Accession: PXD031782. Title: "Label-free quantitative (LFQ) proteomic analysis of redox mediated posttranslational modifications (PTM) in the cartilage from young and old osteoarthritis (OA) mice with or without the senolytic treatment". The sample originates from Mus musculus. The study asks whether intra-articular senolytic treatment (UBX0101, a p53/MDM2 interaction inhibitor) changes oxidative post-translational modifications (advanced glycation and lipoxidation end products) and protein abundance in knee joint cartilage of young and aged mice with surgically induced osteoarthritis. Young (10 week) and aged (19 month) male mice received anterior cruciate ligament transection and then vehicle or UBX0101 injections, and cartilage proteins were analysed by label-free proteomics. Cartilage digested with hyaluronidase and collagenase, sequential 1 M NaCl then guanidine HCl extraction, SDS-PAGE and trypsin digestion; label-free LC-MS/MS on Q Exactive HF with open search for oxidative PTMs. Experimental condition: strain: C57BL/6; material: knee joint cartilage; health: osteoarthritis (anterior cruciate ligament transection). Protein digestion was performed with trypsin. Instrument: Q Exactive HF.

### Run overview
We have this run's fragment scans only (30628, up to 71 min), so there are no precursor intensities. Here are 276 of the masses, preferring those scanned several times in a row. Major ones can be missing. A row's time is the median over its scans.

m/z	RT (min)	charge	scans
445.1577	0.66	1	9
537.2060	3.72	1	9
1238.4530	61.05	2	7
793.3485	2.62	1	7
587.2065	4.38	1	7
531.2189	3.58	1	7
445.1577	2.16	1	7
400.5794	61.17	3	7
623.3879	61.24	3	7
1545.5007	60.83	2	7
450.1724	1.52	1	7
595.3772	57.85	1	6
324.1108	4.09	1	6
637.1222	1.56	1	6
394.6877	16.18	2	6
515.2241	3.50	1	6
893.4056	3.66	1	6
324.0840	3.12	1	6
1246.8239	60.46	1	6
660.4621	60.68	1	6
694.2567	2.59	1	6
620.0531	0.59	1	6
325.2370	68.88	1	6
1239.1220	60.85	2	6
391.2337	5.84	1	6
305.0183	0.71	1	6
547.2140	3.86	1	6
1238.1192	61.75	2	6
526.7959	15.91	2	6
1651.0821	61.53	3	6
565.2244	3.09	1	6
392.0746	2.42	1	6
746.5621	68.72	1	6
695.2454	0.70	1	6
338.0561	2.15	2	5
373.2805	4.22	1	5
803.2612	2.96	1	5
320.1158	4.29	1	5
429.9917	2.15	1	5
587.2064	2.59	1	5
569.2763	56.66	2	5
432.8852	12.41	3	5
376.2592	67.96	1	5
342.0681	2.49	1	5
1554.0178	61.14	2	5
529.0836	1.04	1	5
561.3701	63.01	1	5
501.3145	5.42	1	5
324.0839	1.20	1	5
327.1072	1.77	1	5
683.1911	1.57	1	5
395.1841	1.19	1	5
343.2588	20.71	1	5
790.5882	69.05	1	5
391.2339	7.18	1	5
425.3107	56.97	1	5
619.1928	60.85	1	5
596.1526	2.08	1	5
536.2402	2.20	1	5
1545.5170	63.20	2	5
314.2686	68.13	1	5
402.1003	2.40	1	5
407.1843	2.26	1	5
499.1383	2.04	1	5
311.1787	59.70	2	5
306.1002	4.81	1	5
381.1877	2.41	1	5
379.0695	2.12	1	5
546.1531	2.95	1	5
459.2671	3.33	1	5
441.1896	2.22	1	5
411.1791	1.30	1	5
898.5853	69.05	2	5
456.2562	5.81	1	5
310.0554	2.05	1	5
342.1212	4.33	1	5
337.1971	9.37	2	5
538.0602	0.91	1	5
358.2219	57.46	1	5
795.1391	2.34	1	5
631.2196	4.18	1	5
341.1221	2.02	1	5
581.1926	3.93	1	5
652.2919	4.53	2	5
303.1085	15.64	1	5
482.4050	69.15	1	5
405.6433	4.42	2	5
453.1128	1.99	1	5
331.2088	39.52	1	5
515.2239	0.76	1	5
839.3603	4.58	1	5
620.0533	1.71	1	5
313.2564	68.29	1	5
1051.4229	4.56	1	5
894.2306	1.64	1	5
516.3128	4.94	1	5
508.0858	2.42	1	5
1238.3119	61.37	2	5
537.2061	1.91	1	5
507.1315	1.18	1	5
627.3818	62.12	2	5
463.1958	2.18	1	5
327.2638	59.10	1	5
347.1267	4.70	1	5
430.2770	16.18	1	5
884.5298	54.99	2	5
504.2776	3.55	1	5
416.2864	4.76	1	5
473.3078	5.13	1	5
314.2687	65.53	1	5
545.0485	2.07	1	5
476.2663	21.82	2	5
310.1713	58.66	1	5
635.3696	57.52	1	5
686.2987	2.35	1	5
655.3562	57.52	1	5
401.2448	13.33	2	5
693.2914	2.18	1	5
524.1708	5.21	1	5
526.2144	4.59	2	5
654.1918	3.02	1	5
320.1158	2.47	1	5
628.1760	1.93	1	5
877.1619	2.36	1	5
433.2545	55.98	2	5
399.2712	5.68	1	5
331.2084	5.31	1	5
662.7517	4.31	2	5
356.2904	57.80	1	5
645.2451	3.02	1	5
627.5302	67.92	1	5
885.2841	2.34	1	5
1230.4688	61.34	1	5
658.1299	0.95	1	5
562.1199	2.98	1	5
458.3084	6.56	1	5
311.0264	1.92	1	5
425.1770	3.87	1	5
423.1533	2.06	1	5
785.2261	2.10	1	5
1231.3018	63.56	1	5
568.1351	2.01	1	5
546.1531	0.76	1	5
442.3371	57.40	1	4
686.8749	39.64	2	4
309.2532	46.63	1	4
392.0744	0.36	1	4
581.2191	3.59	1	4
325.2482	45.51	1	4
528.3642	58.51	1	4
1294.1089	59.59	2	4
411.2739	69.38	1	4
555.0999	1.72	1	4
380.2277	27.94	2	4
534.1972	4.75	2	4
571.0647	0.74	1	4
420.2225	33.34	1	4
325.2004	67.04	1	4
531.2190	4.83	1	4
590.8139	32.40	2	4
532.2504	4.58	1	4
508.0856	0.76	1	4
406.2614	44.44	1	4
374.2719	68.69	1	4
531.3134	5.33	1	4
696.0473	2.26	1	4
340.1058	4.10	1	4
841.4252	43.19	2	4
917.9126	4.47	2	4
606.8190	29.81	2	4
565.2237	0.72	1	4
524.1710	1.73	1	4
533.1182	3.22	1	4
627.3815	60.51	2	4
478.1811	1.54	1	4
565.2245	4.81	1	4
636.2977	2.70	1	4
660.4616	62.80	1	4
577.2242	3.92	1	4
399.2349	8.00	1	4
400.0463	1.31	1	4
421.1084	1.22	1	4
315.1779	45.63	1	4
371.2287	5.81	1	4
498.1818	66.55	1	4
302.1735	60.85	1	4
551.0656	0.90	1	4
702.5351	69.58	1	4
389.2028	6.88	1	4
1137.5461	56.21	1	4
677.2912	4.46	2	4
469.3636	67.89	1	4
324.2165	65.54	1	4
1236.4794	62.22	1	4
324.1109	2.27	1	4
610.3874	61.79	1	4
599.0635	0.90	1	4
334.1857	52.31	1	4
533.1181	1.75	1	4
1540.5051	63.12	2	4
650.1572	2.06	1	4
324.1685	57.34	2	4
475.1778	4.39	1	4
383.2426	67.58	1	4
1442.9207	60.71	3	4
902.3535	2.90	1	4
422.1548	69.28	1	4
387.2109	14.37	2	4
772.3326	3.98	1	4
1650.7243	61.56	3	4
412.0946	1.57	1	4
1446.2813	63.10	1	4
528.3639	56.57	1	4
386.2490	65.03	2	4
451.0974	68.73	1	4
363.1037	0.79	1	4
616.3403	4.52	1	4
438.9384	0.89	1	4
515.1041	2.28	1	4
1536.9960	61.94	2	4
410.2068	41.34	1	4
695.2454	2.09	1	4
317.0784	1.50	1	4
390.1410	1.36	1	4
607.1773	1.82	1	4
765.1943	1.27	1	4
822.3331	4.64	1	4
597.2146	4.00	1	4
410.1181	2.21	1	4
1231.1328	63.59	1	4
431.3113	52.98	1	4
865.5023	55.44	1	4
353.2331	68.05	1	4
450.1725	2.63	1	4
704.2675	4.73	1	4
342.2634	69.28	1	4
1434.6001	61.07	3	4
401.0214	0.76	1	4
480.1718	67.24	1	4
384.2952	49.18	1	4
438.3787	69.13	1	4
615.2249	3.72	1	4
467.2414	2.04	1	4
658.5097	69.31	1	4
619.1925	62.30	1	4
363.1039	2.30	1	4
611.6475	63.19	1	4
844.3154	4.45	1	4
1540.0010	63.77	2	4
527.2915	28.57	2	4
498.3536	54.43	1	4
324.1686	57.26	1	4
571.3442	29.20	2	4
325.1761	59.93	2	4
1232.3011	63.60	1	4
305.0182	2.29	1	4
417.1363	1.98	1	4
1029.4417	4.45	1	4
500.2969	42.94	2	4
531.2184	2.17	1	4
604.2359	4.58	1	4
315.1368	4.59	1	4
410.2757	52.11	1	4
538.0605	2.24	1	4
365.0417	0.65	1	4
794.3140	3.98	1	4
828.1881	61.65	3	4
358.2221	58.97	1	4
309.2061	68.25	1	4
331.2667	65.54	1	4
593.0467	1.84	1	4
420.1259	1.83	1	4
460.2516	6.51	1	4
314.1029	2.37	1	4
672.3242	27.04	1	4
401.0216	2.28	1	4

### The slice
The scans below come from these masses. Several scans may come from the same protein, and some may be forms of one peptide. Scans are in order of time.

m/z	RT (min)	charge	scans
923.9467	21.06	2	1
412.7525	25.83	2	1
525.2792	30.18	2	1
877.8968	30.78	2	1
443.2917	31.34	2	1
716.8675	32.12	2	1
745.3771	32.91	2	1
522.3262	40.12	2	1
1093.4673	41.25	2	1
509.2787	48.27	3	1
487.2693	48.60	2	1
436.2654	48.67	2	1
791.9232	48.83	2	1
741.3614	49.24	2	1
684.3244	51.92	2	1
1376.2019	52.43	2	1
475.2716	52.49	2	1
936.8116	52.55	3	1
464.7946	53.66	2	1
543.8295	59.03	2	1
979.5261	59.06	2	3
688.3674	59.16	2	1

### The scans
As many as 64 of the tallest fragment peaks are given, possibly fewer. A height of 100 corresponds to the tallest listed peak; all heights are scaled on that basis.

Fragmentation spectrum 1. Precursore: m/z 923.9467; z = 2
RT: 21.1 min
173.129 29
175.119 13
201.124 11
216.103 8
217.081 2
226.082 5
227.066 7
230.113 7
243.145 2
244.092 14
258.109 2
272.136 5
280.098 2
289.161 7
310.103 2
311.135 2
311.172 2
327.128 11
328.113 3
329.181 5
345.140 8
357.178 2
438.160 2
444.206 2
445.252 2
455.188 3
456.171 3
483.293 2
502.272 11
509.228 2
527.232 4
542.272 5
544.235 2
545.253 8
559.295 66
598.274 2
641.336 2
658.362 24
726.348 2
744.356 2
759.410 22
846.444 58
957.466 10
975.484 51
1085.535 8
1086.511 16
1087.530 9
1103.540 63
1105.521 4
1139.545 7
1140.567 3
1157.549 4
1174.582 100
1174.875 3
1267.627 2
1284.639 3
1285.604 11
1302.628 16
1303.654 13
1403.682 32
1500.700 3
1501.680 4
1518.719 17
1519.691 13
Peptide: SLQDTQAQESTVGGGVNR
Match confidence: confident
Identified fragments:
y1 175.119
y2 289.161
y4 445.252
y5 502.272
y6 559.295
y7 658.362
y8 759.410
y9 846.444
y10 975.484
y11 1103.540
y12 1174.582
y13 1302.628
y14 1403.682
y15 1518.719
b2 201.124
b3 329.181
b4 444.206
b5 545.253
b7 744.356
y2-NH3 272.136
y6-NH3 542.272
y7-NH3 641.336
y10-H2O 957.466
y11-H2O 1085.535
y11-NH3 1086.511
y12-NH3 1157.549
y13-H2O 1284.639
y13-NH3 1285.604
y15-H2O 1500.700
y15-NH3 1501.680
b3-H2O 311.172
b7-H2O 726.348
a2 173.129
internal DT 217.081
internal TQ 230.113
internal QD 244.092
internal QE 258.109
internal QDT-H2O 327.128
internal QDT 345.140
internal LQD 357.178

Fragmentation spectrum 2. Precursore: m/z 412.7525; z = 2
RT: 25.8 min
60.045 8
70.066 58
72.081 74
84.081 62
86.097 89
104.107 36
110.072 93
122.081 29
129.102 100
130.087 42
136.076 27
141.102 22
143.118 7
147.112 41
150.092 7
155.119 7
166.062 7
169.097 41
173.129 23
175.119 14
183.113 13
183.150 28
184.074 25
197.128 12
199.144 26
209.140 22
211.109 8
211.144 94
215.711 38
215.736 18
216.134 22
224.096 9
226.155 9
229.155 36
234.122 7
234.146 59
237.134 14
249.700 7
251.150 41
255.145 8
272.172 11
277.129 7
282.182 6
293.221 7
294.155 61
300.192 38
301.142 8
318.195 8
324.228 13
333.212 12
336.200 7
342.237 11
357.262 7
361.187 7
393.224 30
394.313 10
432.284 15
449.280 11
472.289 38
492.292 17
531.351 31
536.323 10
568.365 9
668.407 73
Peptide: (+43.01)-LHVVVSK
Match confidence: probable
Identified fragments:
y1 147.112
y2 234.146
y3 333.212
y4 432.284
y5 531.351
y6 668.407
b2 294.155
b3 393.224
b4 492.292
y1-NH3 130.087
y2-H2O 216.134
a1 129.102
internal VV 199.144
internal HV-CO 209.140
internal HV 237.134
internal HVV 336.200
immonium S 60.045
immonium V 72.081
immonium K-NH3 84.081
immonium L/I 86.097
immonium H 110.072

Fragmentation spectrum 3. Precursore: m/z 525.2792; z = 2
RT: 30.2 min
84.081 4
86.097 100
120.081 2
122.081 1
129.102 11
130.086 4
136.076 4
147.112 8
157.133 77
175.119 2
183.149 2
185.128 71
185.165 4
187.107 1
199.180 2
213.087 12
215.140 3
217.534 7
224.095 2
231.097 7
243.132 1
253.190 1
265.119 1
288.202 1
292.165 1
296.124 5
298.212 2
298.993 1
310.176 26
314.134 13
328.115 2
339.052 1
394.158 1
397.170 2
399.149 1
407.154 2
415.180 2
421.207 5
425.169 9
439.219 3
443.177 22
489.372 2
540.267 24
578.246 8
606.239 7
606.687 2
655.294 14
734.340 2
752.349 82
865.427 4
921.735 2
Peptide: ALLPDTEYK
Match confidence: confident
Identified fragments:
y1 147.112
y2 310.176
y3 439.219
y4 540.267
y5 655.294
y6 752.349
y7 865.427
b2 185.128
b3 298.212
y1-H2O 129.102
y1-NH3 130.086
y2-H2O 292.165
y3-H2O 421.207
y6-H2O 734.340
a2 157.133
internal PD 213.087
internal TE 231.097
internal PDT-H2O 296.124
internal PDT 314.134
internal TEY 394.158
internal PDTE 443.177
internal PDTEY 606.239
immonium K-NH3 84.081
immonium L/I 86.097
immonium Y 136.076

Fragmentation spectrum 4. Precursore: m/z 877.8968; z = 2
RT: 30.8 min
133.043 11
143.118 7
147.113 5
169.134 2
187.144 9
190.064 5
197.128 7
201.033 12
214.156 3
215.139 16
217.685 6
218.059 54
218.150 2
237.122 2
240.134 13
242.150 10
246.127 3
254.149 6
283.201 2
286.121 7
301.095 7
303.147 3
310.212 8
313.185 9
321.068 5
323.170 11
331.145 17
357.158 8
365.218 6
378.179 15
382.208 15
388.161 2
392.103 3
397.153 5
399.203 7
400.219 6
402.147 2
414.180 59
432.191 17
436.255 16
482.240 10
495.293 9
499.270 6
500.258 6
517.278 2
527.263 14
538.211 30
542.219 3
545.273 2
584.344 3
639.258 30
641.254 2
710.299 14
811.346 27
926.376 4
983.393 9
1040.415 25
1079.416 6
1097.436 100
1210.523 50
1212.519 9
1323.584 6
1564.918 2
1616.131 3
Peptide: GC(+57.02)ITIIGGGDTATC(+57.02)C(+57.02)AK
Match confidence: confident
Identified fragments:
y1 147.113
y2 218.150
y3 378.179
y4 538.211
y5 639.258
y6 710.299
y7 811.346
y8 926.376
y9 983.393
y10 1040.415
y11 1097.436
y12 1210.523
b2 218.059
b3 331.145
b4 432.191
b5 545.273
y11-H2O 1079.416
b4-H2O 414.180
b5-H2O 527.263
a2 190.064
a3 303.147
a5 517.278
internal IT-CO 187.144
internal IT-H2O 197.128
internal IT 215.139
internal C(+57.02)C(+57.02) 321.068
internal C(+57.02)C(+57.02)A 392.103
immonium C(cam) 133.043

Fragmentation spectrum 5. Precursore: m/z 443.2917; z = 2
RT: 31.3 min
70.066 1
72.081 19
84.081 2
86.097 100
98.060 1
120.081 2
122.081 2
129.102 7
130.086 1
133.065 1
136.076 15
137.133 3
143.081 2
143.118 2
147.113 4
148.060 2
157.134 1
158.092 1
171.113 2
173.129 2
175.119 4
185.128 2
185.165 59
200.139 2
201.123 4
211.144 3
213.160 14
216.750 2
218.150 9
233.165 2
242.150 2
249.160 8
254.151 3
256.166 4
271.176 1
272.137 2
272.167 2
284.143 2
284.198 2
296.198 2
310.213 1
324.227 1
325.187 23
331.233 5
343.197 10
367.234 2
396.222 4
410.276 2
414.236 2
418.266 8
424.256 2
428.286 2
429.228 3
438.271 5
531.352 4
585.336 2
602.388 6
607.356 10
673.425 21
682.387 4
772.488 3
Peptide: IVAALSIAK
Match confidence: confident
Identified fragments:
y1 147.113
y2 218.150
y3 331.233
y4 418.266
y5 531.352
y6 602.388
y7 673.425
y8 772.488
b2 213.160
b3 284.198
y1-H2O 129.102
y1-NH3 130.086
y2-H2O 200.139
y2-NH3 201.123
a2 185.165
internal AA 143.081
internal VA-CO 143.118
internal AL-CO 157.134
internal VA 171.113
internal AL 185.128
internal VAA 242.150
internal AAL 256.166
internal AALS 343.197
immonium V 72.081
immonium K-NH3 84.081
immonium L/I 86.097

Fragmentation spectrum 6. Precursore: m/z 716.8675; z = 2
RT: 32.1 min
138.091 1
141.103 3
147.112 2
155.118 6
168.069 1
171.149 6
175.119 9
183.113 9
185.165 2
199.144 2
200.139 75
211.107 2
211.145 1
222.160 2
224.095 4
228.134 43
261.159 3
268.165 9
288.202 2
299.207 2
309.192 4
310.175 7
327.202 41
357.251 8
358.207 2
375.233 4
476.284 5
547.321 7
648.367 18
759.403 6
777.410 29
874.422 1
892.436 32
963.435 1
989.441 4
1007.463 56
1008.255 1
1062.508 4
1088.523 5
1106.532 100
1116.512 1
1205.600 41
Peptide: NLVVDDETATSLR
Match confidence: confident
Identified fragments:
y1 175.119
y2 288.202
y3 375.233
y4 476.284
y5 547.321
y6 648.367
y7 777.410
y8 892.436
y9 1007.463
y10 1106.532
y11 1205.600
b2 228.134
b3 327.202
y3-NH3 358.207
y7-H2O 759.403
y8-H2O 874.422
y10-H2O 1088.523
b2-NH3 211.107
b3-H2O 309.192
b3-NH3 310.175
a2 200.139
a3 299.207
internal VV-CO 171.149
internal VV 199.144

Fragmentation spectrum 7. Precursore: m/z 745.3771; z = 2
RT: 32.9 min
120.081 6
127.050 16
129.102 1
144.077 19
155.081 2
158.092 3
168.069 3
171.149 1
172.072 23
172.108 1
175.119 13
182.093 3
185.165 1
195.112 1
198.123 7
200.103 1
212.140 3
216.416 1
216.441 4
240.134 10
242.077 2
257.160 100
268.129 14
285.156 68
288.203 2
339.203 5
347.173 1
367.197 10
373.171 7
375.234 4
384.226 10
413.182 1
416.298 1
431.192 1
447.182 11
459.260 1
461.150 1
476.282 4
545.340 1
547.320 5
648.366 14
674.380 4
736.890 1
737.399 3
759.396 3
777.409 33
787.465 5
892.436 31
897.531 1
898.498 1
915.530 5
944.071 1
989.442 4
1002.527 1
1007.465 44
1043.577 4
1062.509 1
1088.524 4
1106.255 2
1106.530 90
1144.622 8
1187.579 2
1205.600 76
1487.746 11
Compared with scan 6, the neutral mass is about 57.02 Da heavier. Recurring here: scan 6's y4, y5, y6, y7, y8, y9, y10 and y11. Moved by the same mass: scan 6's b2 to 285.156, b3 to 384.226.
Peptide: (+57.02)-NLVVDDETATSLR
Match confidence: likely
Identified fragments:
y1 175.119
y2 288.203
y3 375.234
y4 476.282
y5 547.320
y6 648.366
y7 777.409
y8 892.436
y9 1007.465
y10 1106.530
y11 1205.600
b1 172.072
b2 285.156
b3 384.226
y1-NH3 158.092
y4-NH3 459.260
y7-H2O 759.396
y10-H2O 1088.524
y11-H2O 1187.579
b2-NH3 268.129
b3-NH3 367.197
a1 144.077
a2 257.160
internal DDET 461.150

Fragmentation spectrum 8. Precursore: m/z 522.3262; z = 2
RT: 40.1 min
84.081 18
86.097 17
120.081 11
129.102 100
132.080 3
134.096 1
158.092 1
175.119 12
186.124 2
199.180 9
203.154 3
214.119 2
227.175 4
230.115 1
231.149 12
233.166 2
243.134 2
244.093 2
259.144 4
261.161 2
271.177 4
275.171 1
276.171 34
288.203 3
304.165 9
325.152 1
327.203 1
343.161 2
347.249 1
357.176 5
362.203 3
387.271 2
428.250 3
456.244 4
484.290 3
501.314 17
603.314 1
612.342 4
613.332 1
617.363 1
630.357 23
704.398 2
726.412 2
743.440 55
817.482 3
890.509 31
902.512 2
Peptide: LLLSAALSAGK
Match confidence: probable
Identified fragments:
y3 275.171
y4 362.203
y7 617.363
y8 704.398
y9 817.482
b2 227.175
y1-H2O 129.102
y2-H2O 186.124
a2 199.180
immonium K-NH3 84.081
immonium L/I 86.097

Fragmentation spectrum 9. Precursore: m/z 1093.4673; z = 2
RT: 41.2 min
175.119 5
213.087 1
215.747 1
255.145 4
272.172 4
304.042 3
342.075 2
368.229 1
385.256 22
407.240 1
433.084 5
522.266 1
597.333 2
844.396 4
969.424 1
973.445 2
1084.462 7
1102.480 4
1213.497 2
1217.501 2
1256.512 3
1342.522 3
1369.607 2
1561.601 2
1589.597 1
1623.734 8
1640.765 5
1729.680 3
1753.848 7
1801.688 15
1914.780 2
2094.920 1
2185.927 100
Peptide: C(+39.99)C(+57.02)ELPGLRDEESC(+57.02)PDLPR
Match confidence: probable
Identified fragments:
y1 175.119
y2 272.172
y3 385.256
y5 597.333
y7 844.396
y8 973.445
y9 1102.480
y10 1217.501
y14 1640.765
y15 1753.848
b2 304.042
b3 433.084
b8 969.424
b9 1084.462
b10 1213.497
b13 1589.597
b15 1801.688
b16 1914.780
y2-NH3 255.145
y3-NH3 368.229
y14-NH3 1623.734
a13 1561.601
p 2185.927
internal PD 213.087

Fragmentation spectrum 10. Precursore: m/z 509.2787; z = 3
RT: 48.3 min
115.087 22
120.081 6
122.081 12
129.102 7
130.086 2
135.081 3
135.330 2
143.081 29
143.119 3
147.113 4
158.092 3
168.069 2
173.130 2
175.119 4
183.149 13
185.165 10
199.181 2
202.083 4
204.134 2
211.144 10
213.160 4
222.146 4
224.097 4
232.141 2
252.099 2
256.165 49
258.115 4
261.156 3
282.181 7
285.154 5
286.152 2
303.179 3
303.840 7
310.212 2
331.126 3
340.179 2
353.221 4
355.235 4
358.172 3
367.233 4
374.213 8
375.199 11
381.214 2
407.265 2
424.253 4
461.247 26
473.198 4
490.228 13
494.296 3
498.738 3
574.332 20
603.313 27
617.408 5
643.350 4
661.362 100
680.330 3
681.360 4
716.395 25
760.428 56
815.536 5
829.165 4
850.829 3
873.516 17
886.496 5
Peptide: NSEPLVGIILDNGGK
Match confidence: confident
Identified fragments:
y1 147.113
y2 204.134
y3 261.156
y4 375.199
y5 490.228
y6 603.313
y7 716.395
y9 886.496
b2 202.083
b3 331.126
y1-H2O 129.102
y1-NH3 130.086
y4-NH3 358.172
y5-NH3 473.198
b7-NH3 680.330

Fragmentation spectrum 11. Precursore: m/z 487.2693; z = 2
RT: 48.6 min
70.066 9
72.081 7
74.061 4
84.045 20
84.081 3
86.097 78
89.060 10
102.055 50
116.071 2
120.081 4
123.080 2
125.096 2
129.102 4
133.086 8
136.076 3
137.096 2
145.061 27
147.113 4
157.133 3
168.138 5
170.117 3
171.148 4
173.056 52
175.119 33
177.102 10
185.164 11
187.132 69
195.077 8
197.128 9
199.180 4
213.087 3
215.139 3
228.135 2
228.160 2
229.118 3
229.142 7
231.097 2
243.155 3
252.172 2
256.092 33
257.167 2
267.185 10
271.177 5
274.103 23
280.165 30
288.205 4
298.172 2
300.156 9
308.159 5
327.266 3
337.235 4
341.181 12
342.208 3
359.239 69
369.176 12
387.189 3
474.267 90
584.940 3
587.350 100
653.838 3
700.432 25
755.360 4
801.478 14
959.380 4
Peptide: (+43.01)-ETLLDAIR
Match confidence: probable
Identified fragments:
y1 175.119
y2 288.205
y3 359.239
y4 474.267
y5 587.350
y6 700.432
y7 801.478
b1 173.056
b2 274.103
b3 387.189
y2-NH3 271.177
y3-NH3 342.208
b2-H2O 256.092
b3-H2O 369.176
a1 145.061
internal TL-H2O 197.128
internal TL 215.139
internal LD 229.118
internal LDA 300.156
immonium T 74.061
immonium E-H2O 84.045
immonium L/I 86.097
immonium E 102.055

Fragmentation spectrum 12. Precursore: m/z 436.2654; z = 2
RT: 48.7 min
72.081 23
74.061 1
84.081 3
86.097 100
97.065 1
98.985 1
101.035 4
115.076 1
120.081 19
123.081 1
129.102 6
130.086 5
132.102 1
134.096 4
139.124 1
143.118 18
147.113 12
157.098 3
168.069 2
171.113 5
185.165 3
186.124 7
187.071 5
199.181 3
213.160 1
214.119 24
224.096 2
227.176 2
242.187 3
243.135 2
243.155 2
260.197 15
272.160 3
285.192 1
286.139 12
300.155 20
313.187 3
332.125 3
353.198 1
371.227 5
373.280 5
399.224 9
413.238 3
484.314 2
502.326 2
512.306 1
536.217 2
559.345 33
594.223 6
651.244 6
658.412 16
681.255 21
Peptide: (+43.01)-GLVGEIIK
Match confidence: probable
Identified fragments:
y1 147.113
y2 260.197
y3 373.280
y4 502.326
y5 559.345
y6 658.412
b1 101.035
b2 214.119
b3 313.187
y1-H2O 129.102
y1-NH3 130.086
y2-H2O 242.187
y4-H2O 484.314
y4-NH3++ 243.155
a2 186.124
a3 285.192
internal VG 157.098
internal LV-CO 185.165
internal GE 187.071
internal II-CO 199.181
internal LV 213.160
internal II 227.176
internal EI 243.135
internal VGE 286.139
internal GEI 300.155
internal LVGE 399.224
internal GEII 413.238
immonium V 72.081
immonium K-NH3 84.081
immonium L/I 86.097

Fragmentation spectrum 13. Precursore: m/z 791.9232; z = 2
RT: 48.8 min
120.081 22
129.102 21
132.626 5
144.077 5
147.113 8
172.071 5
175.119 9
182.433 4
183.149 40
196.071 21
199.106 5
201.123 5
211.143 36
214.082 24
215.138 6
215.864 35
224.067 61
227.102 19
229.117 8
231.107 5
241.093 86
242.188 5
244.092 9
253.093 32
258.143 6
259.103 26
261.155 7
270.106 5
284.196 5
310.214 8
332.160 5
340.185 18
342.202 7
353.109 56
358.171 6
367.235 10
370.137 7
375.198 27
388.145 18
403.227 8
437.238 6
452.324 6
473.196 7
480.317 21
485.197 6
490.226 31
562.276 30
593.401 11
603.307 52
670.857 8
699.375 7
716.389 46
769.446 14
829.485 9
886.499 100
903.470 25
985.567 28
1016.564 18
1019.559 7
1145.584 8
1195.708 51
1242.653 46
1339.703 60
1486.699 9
Against scan 10, the neutral mass is about 57.02 Da heavier. Shared peaks include that scan's y1, y3, y4, y5, y6, y7 and y9. Shifted by that mass: that scan's b2 to 259.103, b3 to 388.145.
Peptide: (+57.02)-NSEPLVGIILDNGGK
Match confidence: probable
Identified fragments:
y1 147.113
y3 261.155
y4 375.198
y5 490.226
y6 603.307
y7 716.389
y8 829.485
y9 886.499
y10 985.567
y12 1195.708
b1 172.071
b2 259.103
b3 388.145
b4 485.197
y1-H2O 129.102
y4-NH3 358.171
y5-NH3 473.196
y7-NH3 699.375
b2-H2O 241.093
b3-H2O 370.137
a1 144.077
a2 231.107
internal PL-CO 183.149
internal EP-CO 199.106
internal LD-CO 201.123
internal PL 211.143
internal EP 227.102
internal LD 229.117
internal GII 284.196
internal PLV 310.214
internal EPL 340.185
internal ILD 342.202
internal PLVG 367.235
internal PLVGI 480.317
internal PLVGII 593.401

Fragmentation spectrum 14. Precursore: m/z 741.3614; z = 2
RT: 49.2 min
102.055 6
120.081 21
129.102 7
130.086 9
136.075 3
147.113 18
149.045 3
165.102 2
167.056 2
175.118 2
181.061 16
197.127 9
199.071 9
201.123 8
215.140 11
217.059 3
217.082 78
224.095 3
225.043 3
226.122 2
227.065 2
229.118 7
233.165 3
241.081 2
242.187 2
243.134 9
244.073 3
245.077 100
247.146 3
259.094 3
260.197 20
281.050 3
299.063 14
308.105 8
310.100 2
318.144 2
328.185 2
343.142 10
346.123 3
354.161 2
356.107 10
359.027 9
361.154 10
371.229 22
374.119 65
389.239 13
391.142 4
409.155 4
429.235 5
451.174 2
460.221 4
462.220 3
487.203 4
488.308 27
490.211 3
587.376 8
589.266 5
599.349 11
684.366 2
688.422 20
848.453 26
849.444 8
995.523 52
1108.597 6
Peptide: DEELFC(+57.02)TVVELK
Match confidence: confident
Identified fragments:
y1 147.113
y2 260.197
y3 389.239
y4 488.308
y5 587.376
y6 688.422
y7 848.453
y8 995.523
y9 1108.597
b2 245.077
b3 374.119
b4 487.203
y1-H2O 129.102
y1-NH3 130.086
y2-H2O 242.187
y3-H2O 371.229
b2-H2O 227.065
b3-H2O 356.107
a2 217.082
a3 346.123
internal TV 201.123
internal EL-CO 215.140
internal VE 229.118
internal EE-H2O 241.081
internal EL 243.134
internal EE 259.094
internal FC(+57.02) 308.105
internal VVE 328.185
internal C(+57.02)TV-H2O 343.142
internal C(+57.02)TV 361.154
internal FC(+57.02)T-H2O 391.142
internal FC(+57.02)T 409.155
internal TVVE 429.235
internal C(+57.02)TVV 460.221
immonium E 102.055
immonium F 120.081

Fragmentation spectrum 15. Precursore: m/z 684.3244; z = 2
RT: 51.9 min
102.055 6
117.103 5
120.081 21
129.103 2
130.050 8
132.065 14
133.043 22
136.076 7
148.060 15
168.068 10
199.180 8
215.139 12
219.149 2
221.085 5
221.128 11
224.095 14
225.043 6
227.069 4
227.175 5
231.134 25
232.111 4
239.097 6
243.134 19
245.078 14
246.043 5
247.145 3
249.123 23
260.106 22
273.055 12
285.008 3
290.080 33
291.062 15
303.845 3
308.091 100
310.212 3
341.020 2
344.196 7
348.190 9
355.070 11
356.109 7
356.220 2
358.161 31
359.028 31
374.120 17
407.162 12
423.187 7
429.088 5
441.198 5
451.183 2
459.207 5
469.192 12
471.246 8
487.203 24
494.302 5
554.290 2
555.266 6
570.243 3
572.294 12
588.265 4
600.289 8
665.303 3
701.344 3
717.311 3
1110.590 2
Peptide: IEDELITFVC(+57.02)E
Match confidence: confident
Identified fragments:
y1 148.060
y2 308.091
y3 407.162
b2 243.134
b3 358.161
b4 487.203
b5 600.289
y1-H2O 130.050
y2-H2O 290.080
b4-H2O 469.192
a2 215.139
a4 459.207
a5 572.294
internal LI-CO 199.180
internal FV-CO 219.149
internal TF-CO 221.128
internal LI 227.175
internal VC(+57.02)-CO 232.111
internal ED 245.078
internal FV 247.145
internal TF 249.123
internal VC(+57.02) 260.106
internal TFV 348.190
internal EDE-H2O 356.109
internal ELI 356.220
internal EDE 374.120
internal DELI 471.246
immonium E 102.055
immonium F 120.081
immonium C(cam) 133.043

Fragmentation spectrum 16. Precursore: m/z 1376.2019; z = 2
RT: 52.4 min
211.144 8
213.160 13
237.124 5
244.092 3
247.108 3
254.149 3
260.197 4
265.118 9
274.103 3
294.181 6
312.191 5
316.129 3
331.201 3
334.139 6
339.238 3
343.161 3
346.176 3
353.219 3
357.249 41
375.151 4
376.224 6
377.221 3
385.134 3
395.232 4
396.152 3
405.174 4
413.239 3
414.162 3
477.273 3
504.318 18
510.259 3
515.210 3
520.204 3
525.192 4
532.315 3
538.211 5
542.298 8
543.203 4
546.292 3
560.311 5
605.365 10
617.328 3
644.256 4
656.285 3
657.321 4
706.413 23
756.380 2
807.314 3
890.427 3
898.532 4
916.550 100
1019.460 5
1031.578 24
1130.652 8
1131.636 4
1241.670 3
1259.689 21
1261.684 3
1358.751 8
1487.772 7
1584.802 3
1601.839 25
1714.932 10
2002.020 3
Peptide: IVYTSADGTEINEVEVDPITTFPLK
Match confidence: confident
Identified fragments:
y2 260.197
y3 357.249
y4 504.318
y5 605.365
y6 706.413
y8 916.550
y9 1031.578
y10 1130.652
y11 1259.689
y12 1358.751
y14 1601.839
y15 1714.932
y18 2002.020
b2 213.160
b3 376.224
b4 477.273
y3-H2O 339.238
y8-H2O 898.532
y11-H2O 1241.670
y14-NH3 1584.802
b5-H2O 546.292
b6-H2O 617.328
b9-H2O 890.427
b10-H2O 1019.460
internal PI 211.144
internal YT-CO 237.124
internal NE 244.092
internal YT-H2O 247.108
internal YT 265.118
internal SAD 274.103
internal PIT-H2O 294.181
internal PIT 312.191
internal NEV 343.161
internal TFP 346.176
internal TSAD 375.151
internal PITT 413.239
internal PITTF 560.311

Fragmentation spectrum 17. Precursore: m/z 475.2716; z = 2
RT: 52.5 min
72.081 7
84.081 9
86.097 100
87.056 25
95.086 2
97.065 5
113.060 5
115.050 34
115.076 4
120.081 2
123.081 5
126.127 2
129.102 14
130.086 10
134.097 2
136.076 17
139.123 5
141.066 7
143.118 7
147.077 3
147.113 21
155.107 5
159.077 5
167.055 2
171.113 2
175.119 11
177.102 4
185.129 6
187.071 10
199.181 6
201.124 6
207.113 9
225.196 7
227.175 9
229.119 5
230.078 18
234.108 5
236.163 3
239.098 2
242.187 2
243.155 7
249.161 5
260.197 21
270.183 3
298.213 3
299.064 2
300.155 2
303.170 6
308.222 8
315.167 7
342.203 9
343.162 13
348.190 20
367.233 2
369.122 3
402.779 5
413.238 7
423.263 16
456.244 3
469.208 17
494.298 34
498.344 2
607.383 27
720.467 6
Peptide: (+43.01)-ADLIAYLK
Match confidence: probable
Identified fragments:
y1 147.113
y2 260.197
y3 423.263
y4 494.298
y5 607.383
y6 720.467
b1 115.050
b2 230.078
b3 343.162
b4 456.244
y1-H2O 129.102
y1-NH3 130.086
y2-H2O 242.187
a1 87.056
a3 315.167
internal IA 185.129
internal LI-CO 199.181
internal DL-CO 201.124
internal LI 227.175
internal DL 229.119
internal LIA 298.213
internal DLI 342.203
internal IAY 348.190
internal DLIA 413.238
immonium K-NH3 84.081
immonium L/I 86.097
immonium Y 136.076

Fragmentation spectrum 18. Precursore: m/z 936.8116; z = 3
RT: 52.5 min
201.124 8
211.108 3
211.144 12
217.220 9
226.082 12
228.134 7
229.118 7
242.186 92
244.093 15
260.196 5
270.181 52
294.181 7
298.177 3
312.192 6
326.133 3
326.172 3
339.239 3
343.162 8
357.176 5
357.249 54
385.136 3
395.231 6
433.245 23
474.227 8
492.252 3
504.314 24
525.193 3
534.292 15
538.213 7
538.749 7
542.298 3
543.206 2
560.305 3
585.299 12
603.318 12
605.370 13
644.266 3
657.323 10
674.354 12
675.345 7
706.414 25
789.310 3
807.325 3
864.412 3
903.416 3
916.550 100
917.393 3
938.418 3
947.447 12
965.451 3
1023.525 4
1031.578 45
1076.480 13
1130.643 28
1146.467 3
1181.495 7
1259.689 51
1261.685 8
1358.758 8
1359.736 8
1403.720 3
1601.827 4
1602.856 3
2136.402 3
Against scan 16, the neutral mass is about 57.02 Da heavier. The peaks in common include scan 16's y4, y5, y6, y8, y9, y10, y11 and y12. Moved by the same mass: that scan's b2 to 270.181, b3 to 433.245, b4 to 534.292.
Peptide: (+57.02)-IVYTSADGTEINEVEVDPITTFPLK
Match confidence: likely
Identified fragments:
y2 260.196
y3 357.249
y4 504.314
y5 605.370
y6 706.414
y8 916.550
y9 1031.578
y10 1130.643
y11 1259.689
y12 1358.758
b2 270.181
b3 433.245
b4 534.292
b8 864.412
b9 965.451
y3-H2O 339.239
y5-H2O++ 294.181
b5-H2O 603.318
b6-H2O 674.354
b9-H2O 947.447
b10-H2O 1076.480
a2 242.186
internal EV-CO 201.124
internal EV-H2O 211.108
internal PI 211.144
internal NE-H2O 226.082
internal IN 228.134
internal EV 229.118
internal NE 244.093
internal PIT 312.192
internal DPI 326.172
internal NEV 343.162
internal EIN 357.176
internal PITTF 560.305

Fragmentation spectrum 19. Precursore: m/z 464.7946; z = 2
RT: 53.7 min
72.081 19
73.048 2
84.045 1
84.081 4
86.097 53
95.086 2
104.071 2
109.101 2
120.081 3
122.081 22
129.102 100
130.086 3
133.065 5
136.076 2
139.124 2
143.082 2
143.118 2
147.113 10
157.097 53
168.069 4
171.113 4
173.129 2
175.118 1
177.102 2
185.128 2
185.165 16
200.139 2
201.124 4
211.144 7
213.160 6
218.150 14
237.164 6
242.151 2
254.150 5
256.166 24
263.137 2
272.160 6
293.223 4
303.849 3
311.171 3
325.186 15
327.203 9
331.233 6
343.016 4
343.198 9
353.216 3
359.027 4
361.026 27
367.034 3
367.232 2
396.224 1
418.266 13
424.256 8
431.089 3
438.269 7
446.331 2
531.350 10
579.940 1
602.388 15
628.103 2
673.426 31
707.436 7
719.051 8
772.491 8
Compared with scan 5, this peptide measures about 43.01 Da heavier. Shared peaks include scan 5's y1, y2, y3, y4, y5, y6, y7 and y8. Moved by the same mass: that scan's b2 to 256.166, b3 to 327.203.
Peptide: (+43.01)-IVAALSIAK
Match confidence: probable
Identified fragments:
y1 147.113
y2 218.150
y3 331.233
y4 418.266
y5 531.350
y6 602.388
y7 673.426
y8 772.491
b1 157.097
b2 256.166
b3 327.203
y1-NH3 130.086
y2-H2O 200.139
y2-NH3 201.124
a1 129.102
internal AA 143.082
internal VA-CO 143.118
internal VA 171.113
internal AL 185.128
internal VAA 242.151
internal ALS-H2O 254.150
internal ALS 272.160
internal AALS 343.198
immonium V 72.081
immonium K-NH3 84.081
immonium L/I 86.097

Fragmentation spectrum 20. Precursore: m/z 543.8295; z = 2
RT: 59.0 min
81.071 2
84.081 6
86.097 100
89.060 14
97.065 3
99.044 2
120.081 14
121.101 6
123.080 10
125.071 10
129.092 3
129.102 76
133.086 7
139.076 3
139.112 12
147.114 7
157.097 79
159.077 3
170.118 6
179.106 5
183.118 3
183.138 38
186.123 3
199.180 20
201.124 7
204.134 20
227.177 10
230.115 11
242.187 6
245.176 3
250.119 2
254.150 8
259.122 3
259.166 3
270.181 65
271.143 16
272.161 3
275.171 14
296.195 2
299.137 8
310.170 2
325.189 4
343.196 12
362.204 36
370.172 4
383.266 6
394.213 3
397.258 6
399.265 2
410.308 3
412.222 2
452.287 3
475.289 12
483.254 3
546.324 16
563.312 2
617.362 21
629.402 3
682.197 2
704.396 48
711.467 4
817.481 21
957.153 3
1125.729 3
Against scan 8, the neutral mass is about 43.01 Da heavier. Shared peaks include that scan's y3, y4, y7, y8 and y9. Moved by the same mass: that scan's b2 to 270.181.
Peptide: (+43.01)-LLLSAALSAGK
Match confidence: probable
Identified fragments:
y1 147.114
y2 204.134
y3 275.171
y4 362.204
y5 475.289
y6 546.324
y7 617.362
y8 704.396
y9 817.481
b1 157.097
b2 270.181
b3 383.266
y2-H2O 186.123
b4-H2O 452.287
a1 129.102
a2 242.187
internal SA 159.077
internal LL-CO 199.180
internal LS 201.124
internal LL 227.177
internal SAA 230.115
internal LSA-H2O 254.150
internal LSA 272.161
internal LSAA 343.196
immonium K-NH3 84.081
immonium L/I 86.097

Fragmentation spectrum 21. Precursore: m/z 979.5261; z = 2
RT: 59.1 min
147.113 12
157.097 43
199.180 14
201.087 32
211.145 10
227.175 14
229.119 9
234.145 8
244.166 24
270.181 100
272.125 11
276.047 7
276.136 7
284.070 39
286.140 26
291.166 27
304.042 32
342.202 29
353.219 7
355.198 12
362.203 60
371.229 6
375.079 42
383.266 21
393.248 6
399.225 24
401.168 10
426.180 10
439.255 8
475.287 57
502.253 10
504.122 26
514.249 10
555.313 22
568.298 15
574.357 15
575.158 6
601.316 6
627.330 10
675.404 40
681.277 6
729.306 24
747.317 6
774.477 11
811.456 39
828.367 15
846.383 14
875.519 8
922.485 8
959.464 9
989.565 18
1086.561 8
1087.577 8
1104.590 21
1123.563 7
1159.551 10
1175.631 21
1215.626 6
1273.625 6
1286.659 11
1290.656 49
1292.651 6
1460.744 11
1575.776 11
Peptide: (+43.01)-IILDGLDADNTVTVIAGSK
Match confidence: probable
Identified fragments:
y1 147.113
y2 234.145
y3 291.166
y4 362.203
y5 475.287
y6 574.357
y7 675.404
y8 774.477
y9 875.519
y10 989.565
y11 1104.590
y12 1175.631
y13 1290.656
y16 1575.776
b1 157.097
b2 270.181
b3 383.266
b5 555.313
y13-NH3 1273.625
internal IL-CO 199.180
internal IL 227.175
internal LD 229.119
internal LDG 286.140
internal ILD 342.202
internal ILDG 399.225
internal DGLD 401.168

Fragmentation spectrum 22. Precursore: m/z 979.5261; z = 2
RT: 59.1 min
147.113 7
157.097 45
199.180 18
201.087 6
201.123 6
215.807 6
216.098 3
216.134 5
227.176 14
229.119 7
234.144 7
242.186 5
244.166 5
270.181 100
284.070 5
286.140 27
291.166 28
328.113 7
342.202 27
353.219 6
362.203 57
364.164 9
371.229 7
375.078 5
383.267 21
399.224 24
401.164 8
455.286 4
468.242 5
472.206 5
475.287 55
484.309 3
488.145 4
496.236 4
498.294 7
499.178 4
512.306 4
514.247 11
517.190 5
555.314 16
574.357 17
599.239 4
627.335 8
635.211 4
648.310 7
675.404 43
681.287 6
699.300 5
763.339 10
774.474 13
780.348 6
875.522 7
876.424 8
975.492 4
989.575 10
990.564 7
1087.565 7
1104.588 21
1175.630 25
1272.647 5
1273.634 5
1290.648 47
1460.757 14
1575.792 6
The same precursor as scan 21 and at about the same time. Recurring here: scan 21's y7, y8, y9, y10, y11, y12, y13 and y16.
Peptide: (+43.01)-IILDGLDADNTVTVIAGSK
Match confidence: probable
Identified fragments:
y1 147.113
y2 234.144
y3 291.166
y4 362.203
y5 475.287
y6 574.357
y7 675.404
y8 774.474
y9 875.522
y10 989.575
y11 1104.588
y12 1175.630
y13 1290.648
y15 1460.757
y16 1575.792
b1 157.097
b2 270.181
b3 383.267
b4 498.294
b5 555.314
y2-H2O 216.134
y11-NH3 1087.565
y13-H2O 1272.647
y13-NH3 1273.634
a2 242.186
internal IL-CO 199.180
internal TV 201.123
internal NT 216.098
internal IL 227.176
internal LD 229.119
internal LDG 286.140
internal ILD 342.202
internal ILDG 399.224
internal DGLD 401.164

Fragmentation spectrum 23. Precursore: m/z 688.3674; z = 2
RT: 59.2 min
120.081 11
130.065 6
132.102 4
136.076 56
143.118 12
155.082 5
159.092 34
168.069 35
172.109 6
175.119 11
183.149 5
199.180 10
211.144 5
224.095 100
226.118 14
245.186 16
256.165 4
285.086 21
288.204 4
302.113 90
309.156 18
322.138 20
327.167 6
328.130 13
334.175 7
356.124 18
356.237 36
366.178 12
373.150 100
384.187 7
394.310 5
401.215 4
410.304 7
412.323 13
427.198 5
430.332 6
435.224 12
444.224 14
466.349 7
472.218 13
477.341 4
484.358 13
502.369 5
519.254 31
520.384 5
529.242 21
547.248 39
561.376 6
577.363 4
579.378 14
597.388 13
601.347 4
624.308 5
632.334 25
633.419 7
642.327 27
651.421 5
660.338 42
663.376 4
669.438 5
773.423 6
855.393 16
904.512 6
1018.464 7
Peptide: WDAVPGATGYLIL
Match confidence: confident
Identified fragments:
y1 132.102
y2 245.186
y9 904.512
b2 302.113
b3 373.150
b4 472.218
b9 855.393
b10 1018.464
a4 444.224
internal PGA 226.118
internal TGY 322.138
internal PGAT 327.167
internal GYL 334.175
internal PGATG 384.187
internal TGYL 435.224
internal PGATGY 547.248
immonium Y 136.076
immonium W 159.092

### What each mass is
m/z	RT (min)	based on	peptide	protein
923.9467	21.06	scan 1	SLQDTQAQESTVGGGVNR	Col14a1
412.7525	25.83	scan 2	(+43.01)-LHVVVSK	Col14a1
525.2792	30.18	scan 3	ALLPDTEYK	Col14a1
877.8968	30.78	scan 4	GC(+57.02)ITIIGGGDTATC(+57.02)C(+57.02)AK	Pgk1
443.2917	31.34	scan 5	IVAALSIAK	Prg4
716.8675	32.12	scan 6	NLVVDDETATSLR	Col14a1
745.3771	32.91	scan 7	(+57.02)-NLVVDDETATSLR (uncertain)	Col14a1, if the peptide is right
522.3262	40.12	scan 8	LLLSAALSAGK	Chi3l1
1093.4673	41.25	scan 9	C(+39.99)C(+57.02)ELPGLRDEESC(+57.02)PDLPR	Col14a1
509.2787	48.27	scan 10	NSEPLVGIILDNGGK	Col14a1
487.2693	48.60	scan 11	(+43.01)-ETLLDAIR	Col14a1
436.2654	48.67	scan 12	(+43.01)-GLVGEIIK	Nme1 (or a close relative)
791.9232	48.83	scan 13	(+57.02)-NSEPLVGIILDNGGK	Col14a1
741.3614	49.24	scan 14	DEELFC(+57.02)TVVELK	a variant or close relative of Serpina3n
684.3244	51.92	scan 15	IEDELITFVC(+57.02)E	Col14a1
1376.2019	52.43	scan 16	IVYTSADGTEINEVEVDPITTFPLK	Col14a1
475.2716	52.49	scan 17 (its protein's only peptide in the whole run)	(+43.01)-ADLIAYLK	Cycs (rests on one peptide)
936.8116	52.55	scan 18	(+57.02)-IVYTSADGTEINEVEVDPITTFPLK (uncertain)	Col14a1, if the peptide is right
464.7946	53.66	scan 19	(+43.01)-IVAALSIAK	Prg4
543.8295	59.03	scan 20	(+43.01)-LLLSAALSAGK	Chi3l1
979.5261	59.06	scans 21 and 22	(+43.01)-IILDGLDADNTVTVIAGSK	Mybpc1
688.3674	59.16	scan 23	WDAVPGATGYLIL	Col14a1

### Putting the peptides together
- Scans 1, 2, 3, 6, 9, 10, 11, 13, 15, 16 and 23: 10 peptides of Collagen alpha-1(XIV) chain (Col14a1, Q80X19). These scans cover residues 464-476, 568-592, 741-753, 798-806, 955-972, 1095-1102, 1202-1212, 1313-1327, 1361-1367 and 1433-1450 of its 1797 residues. Scans 7 and 18 may belong here too.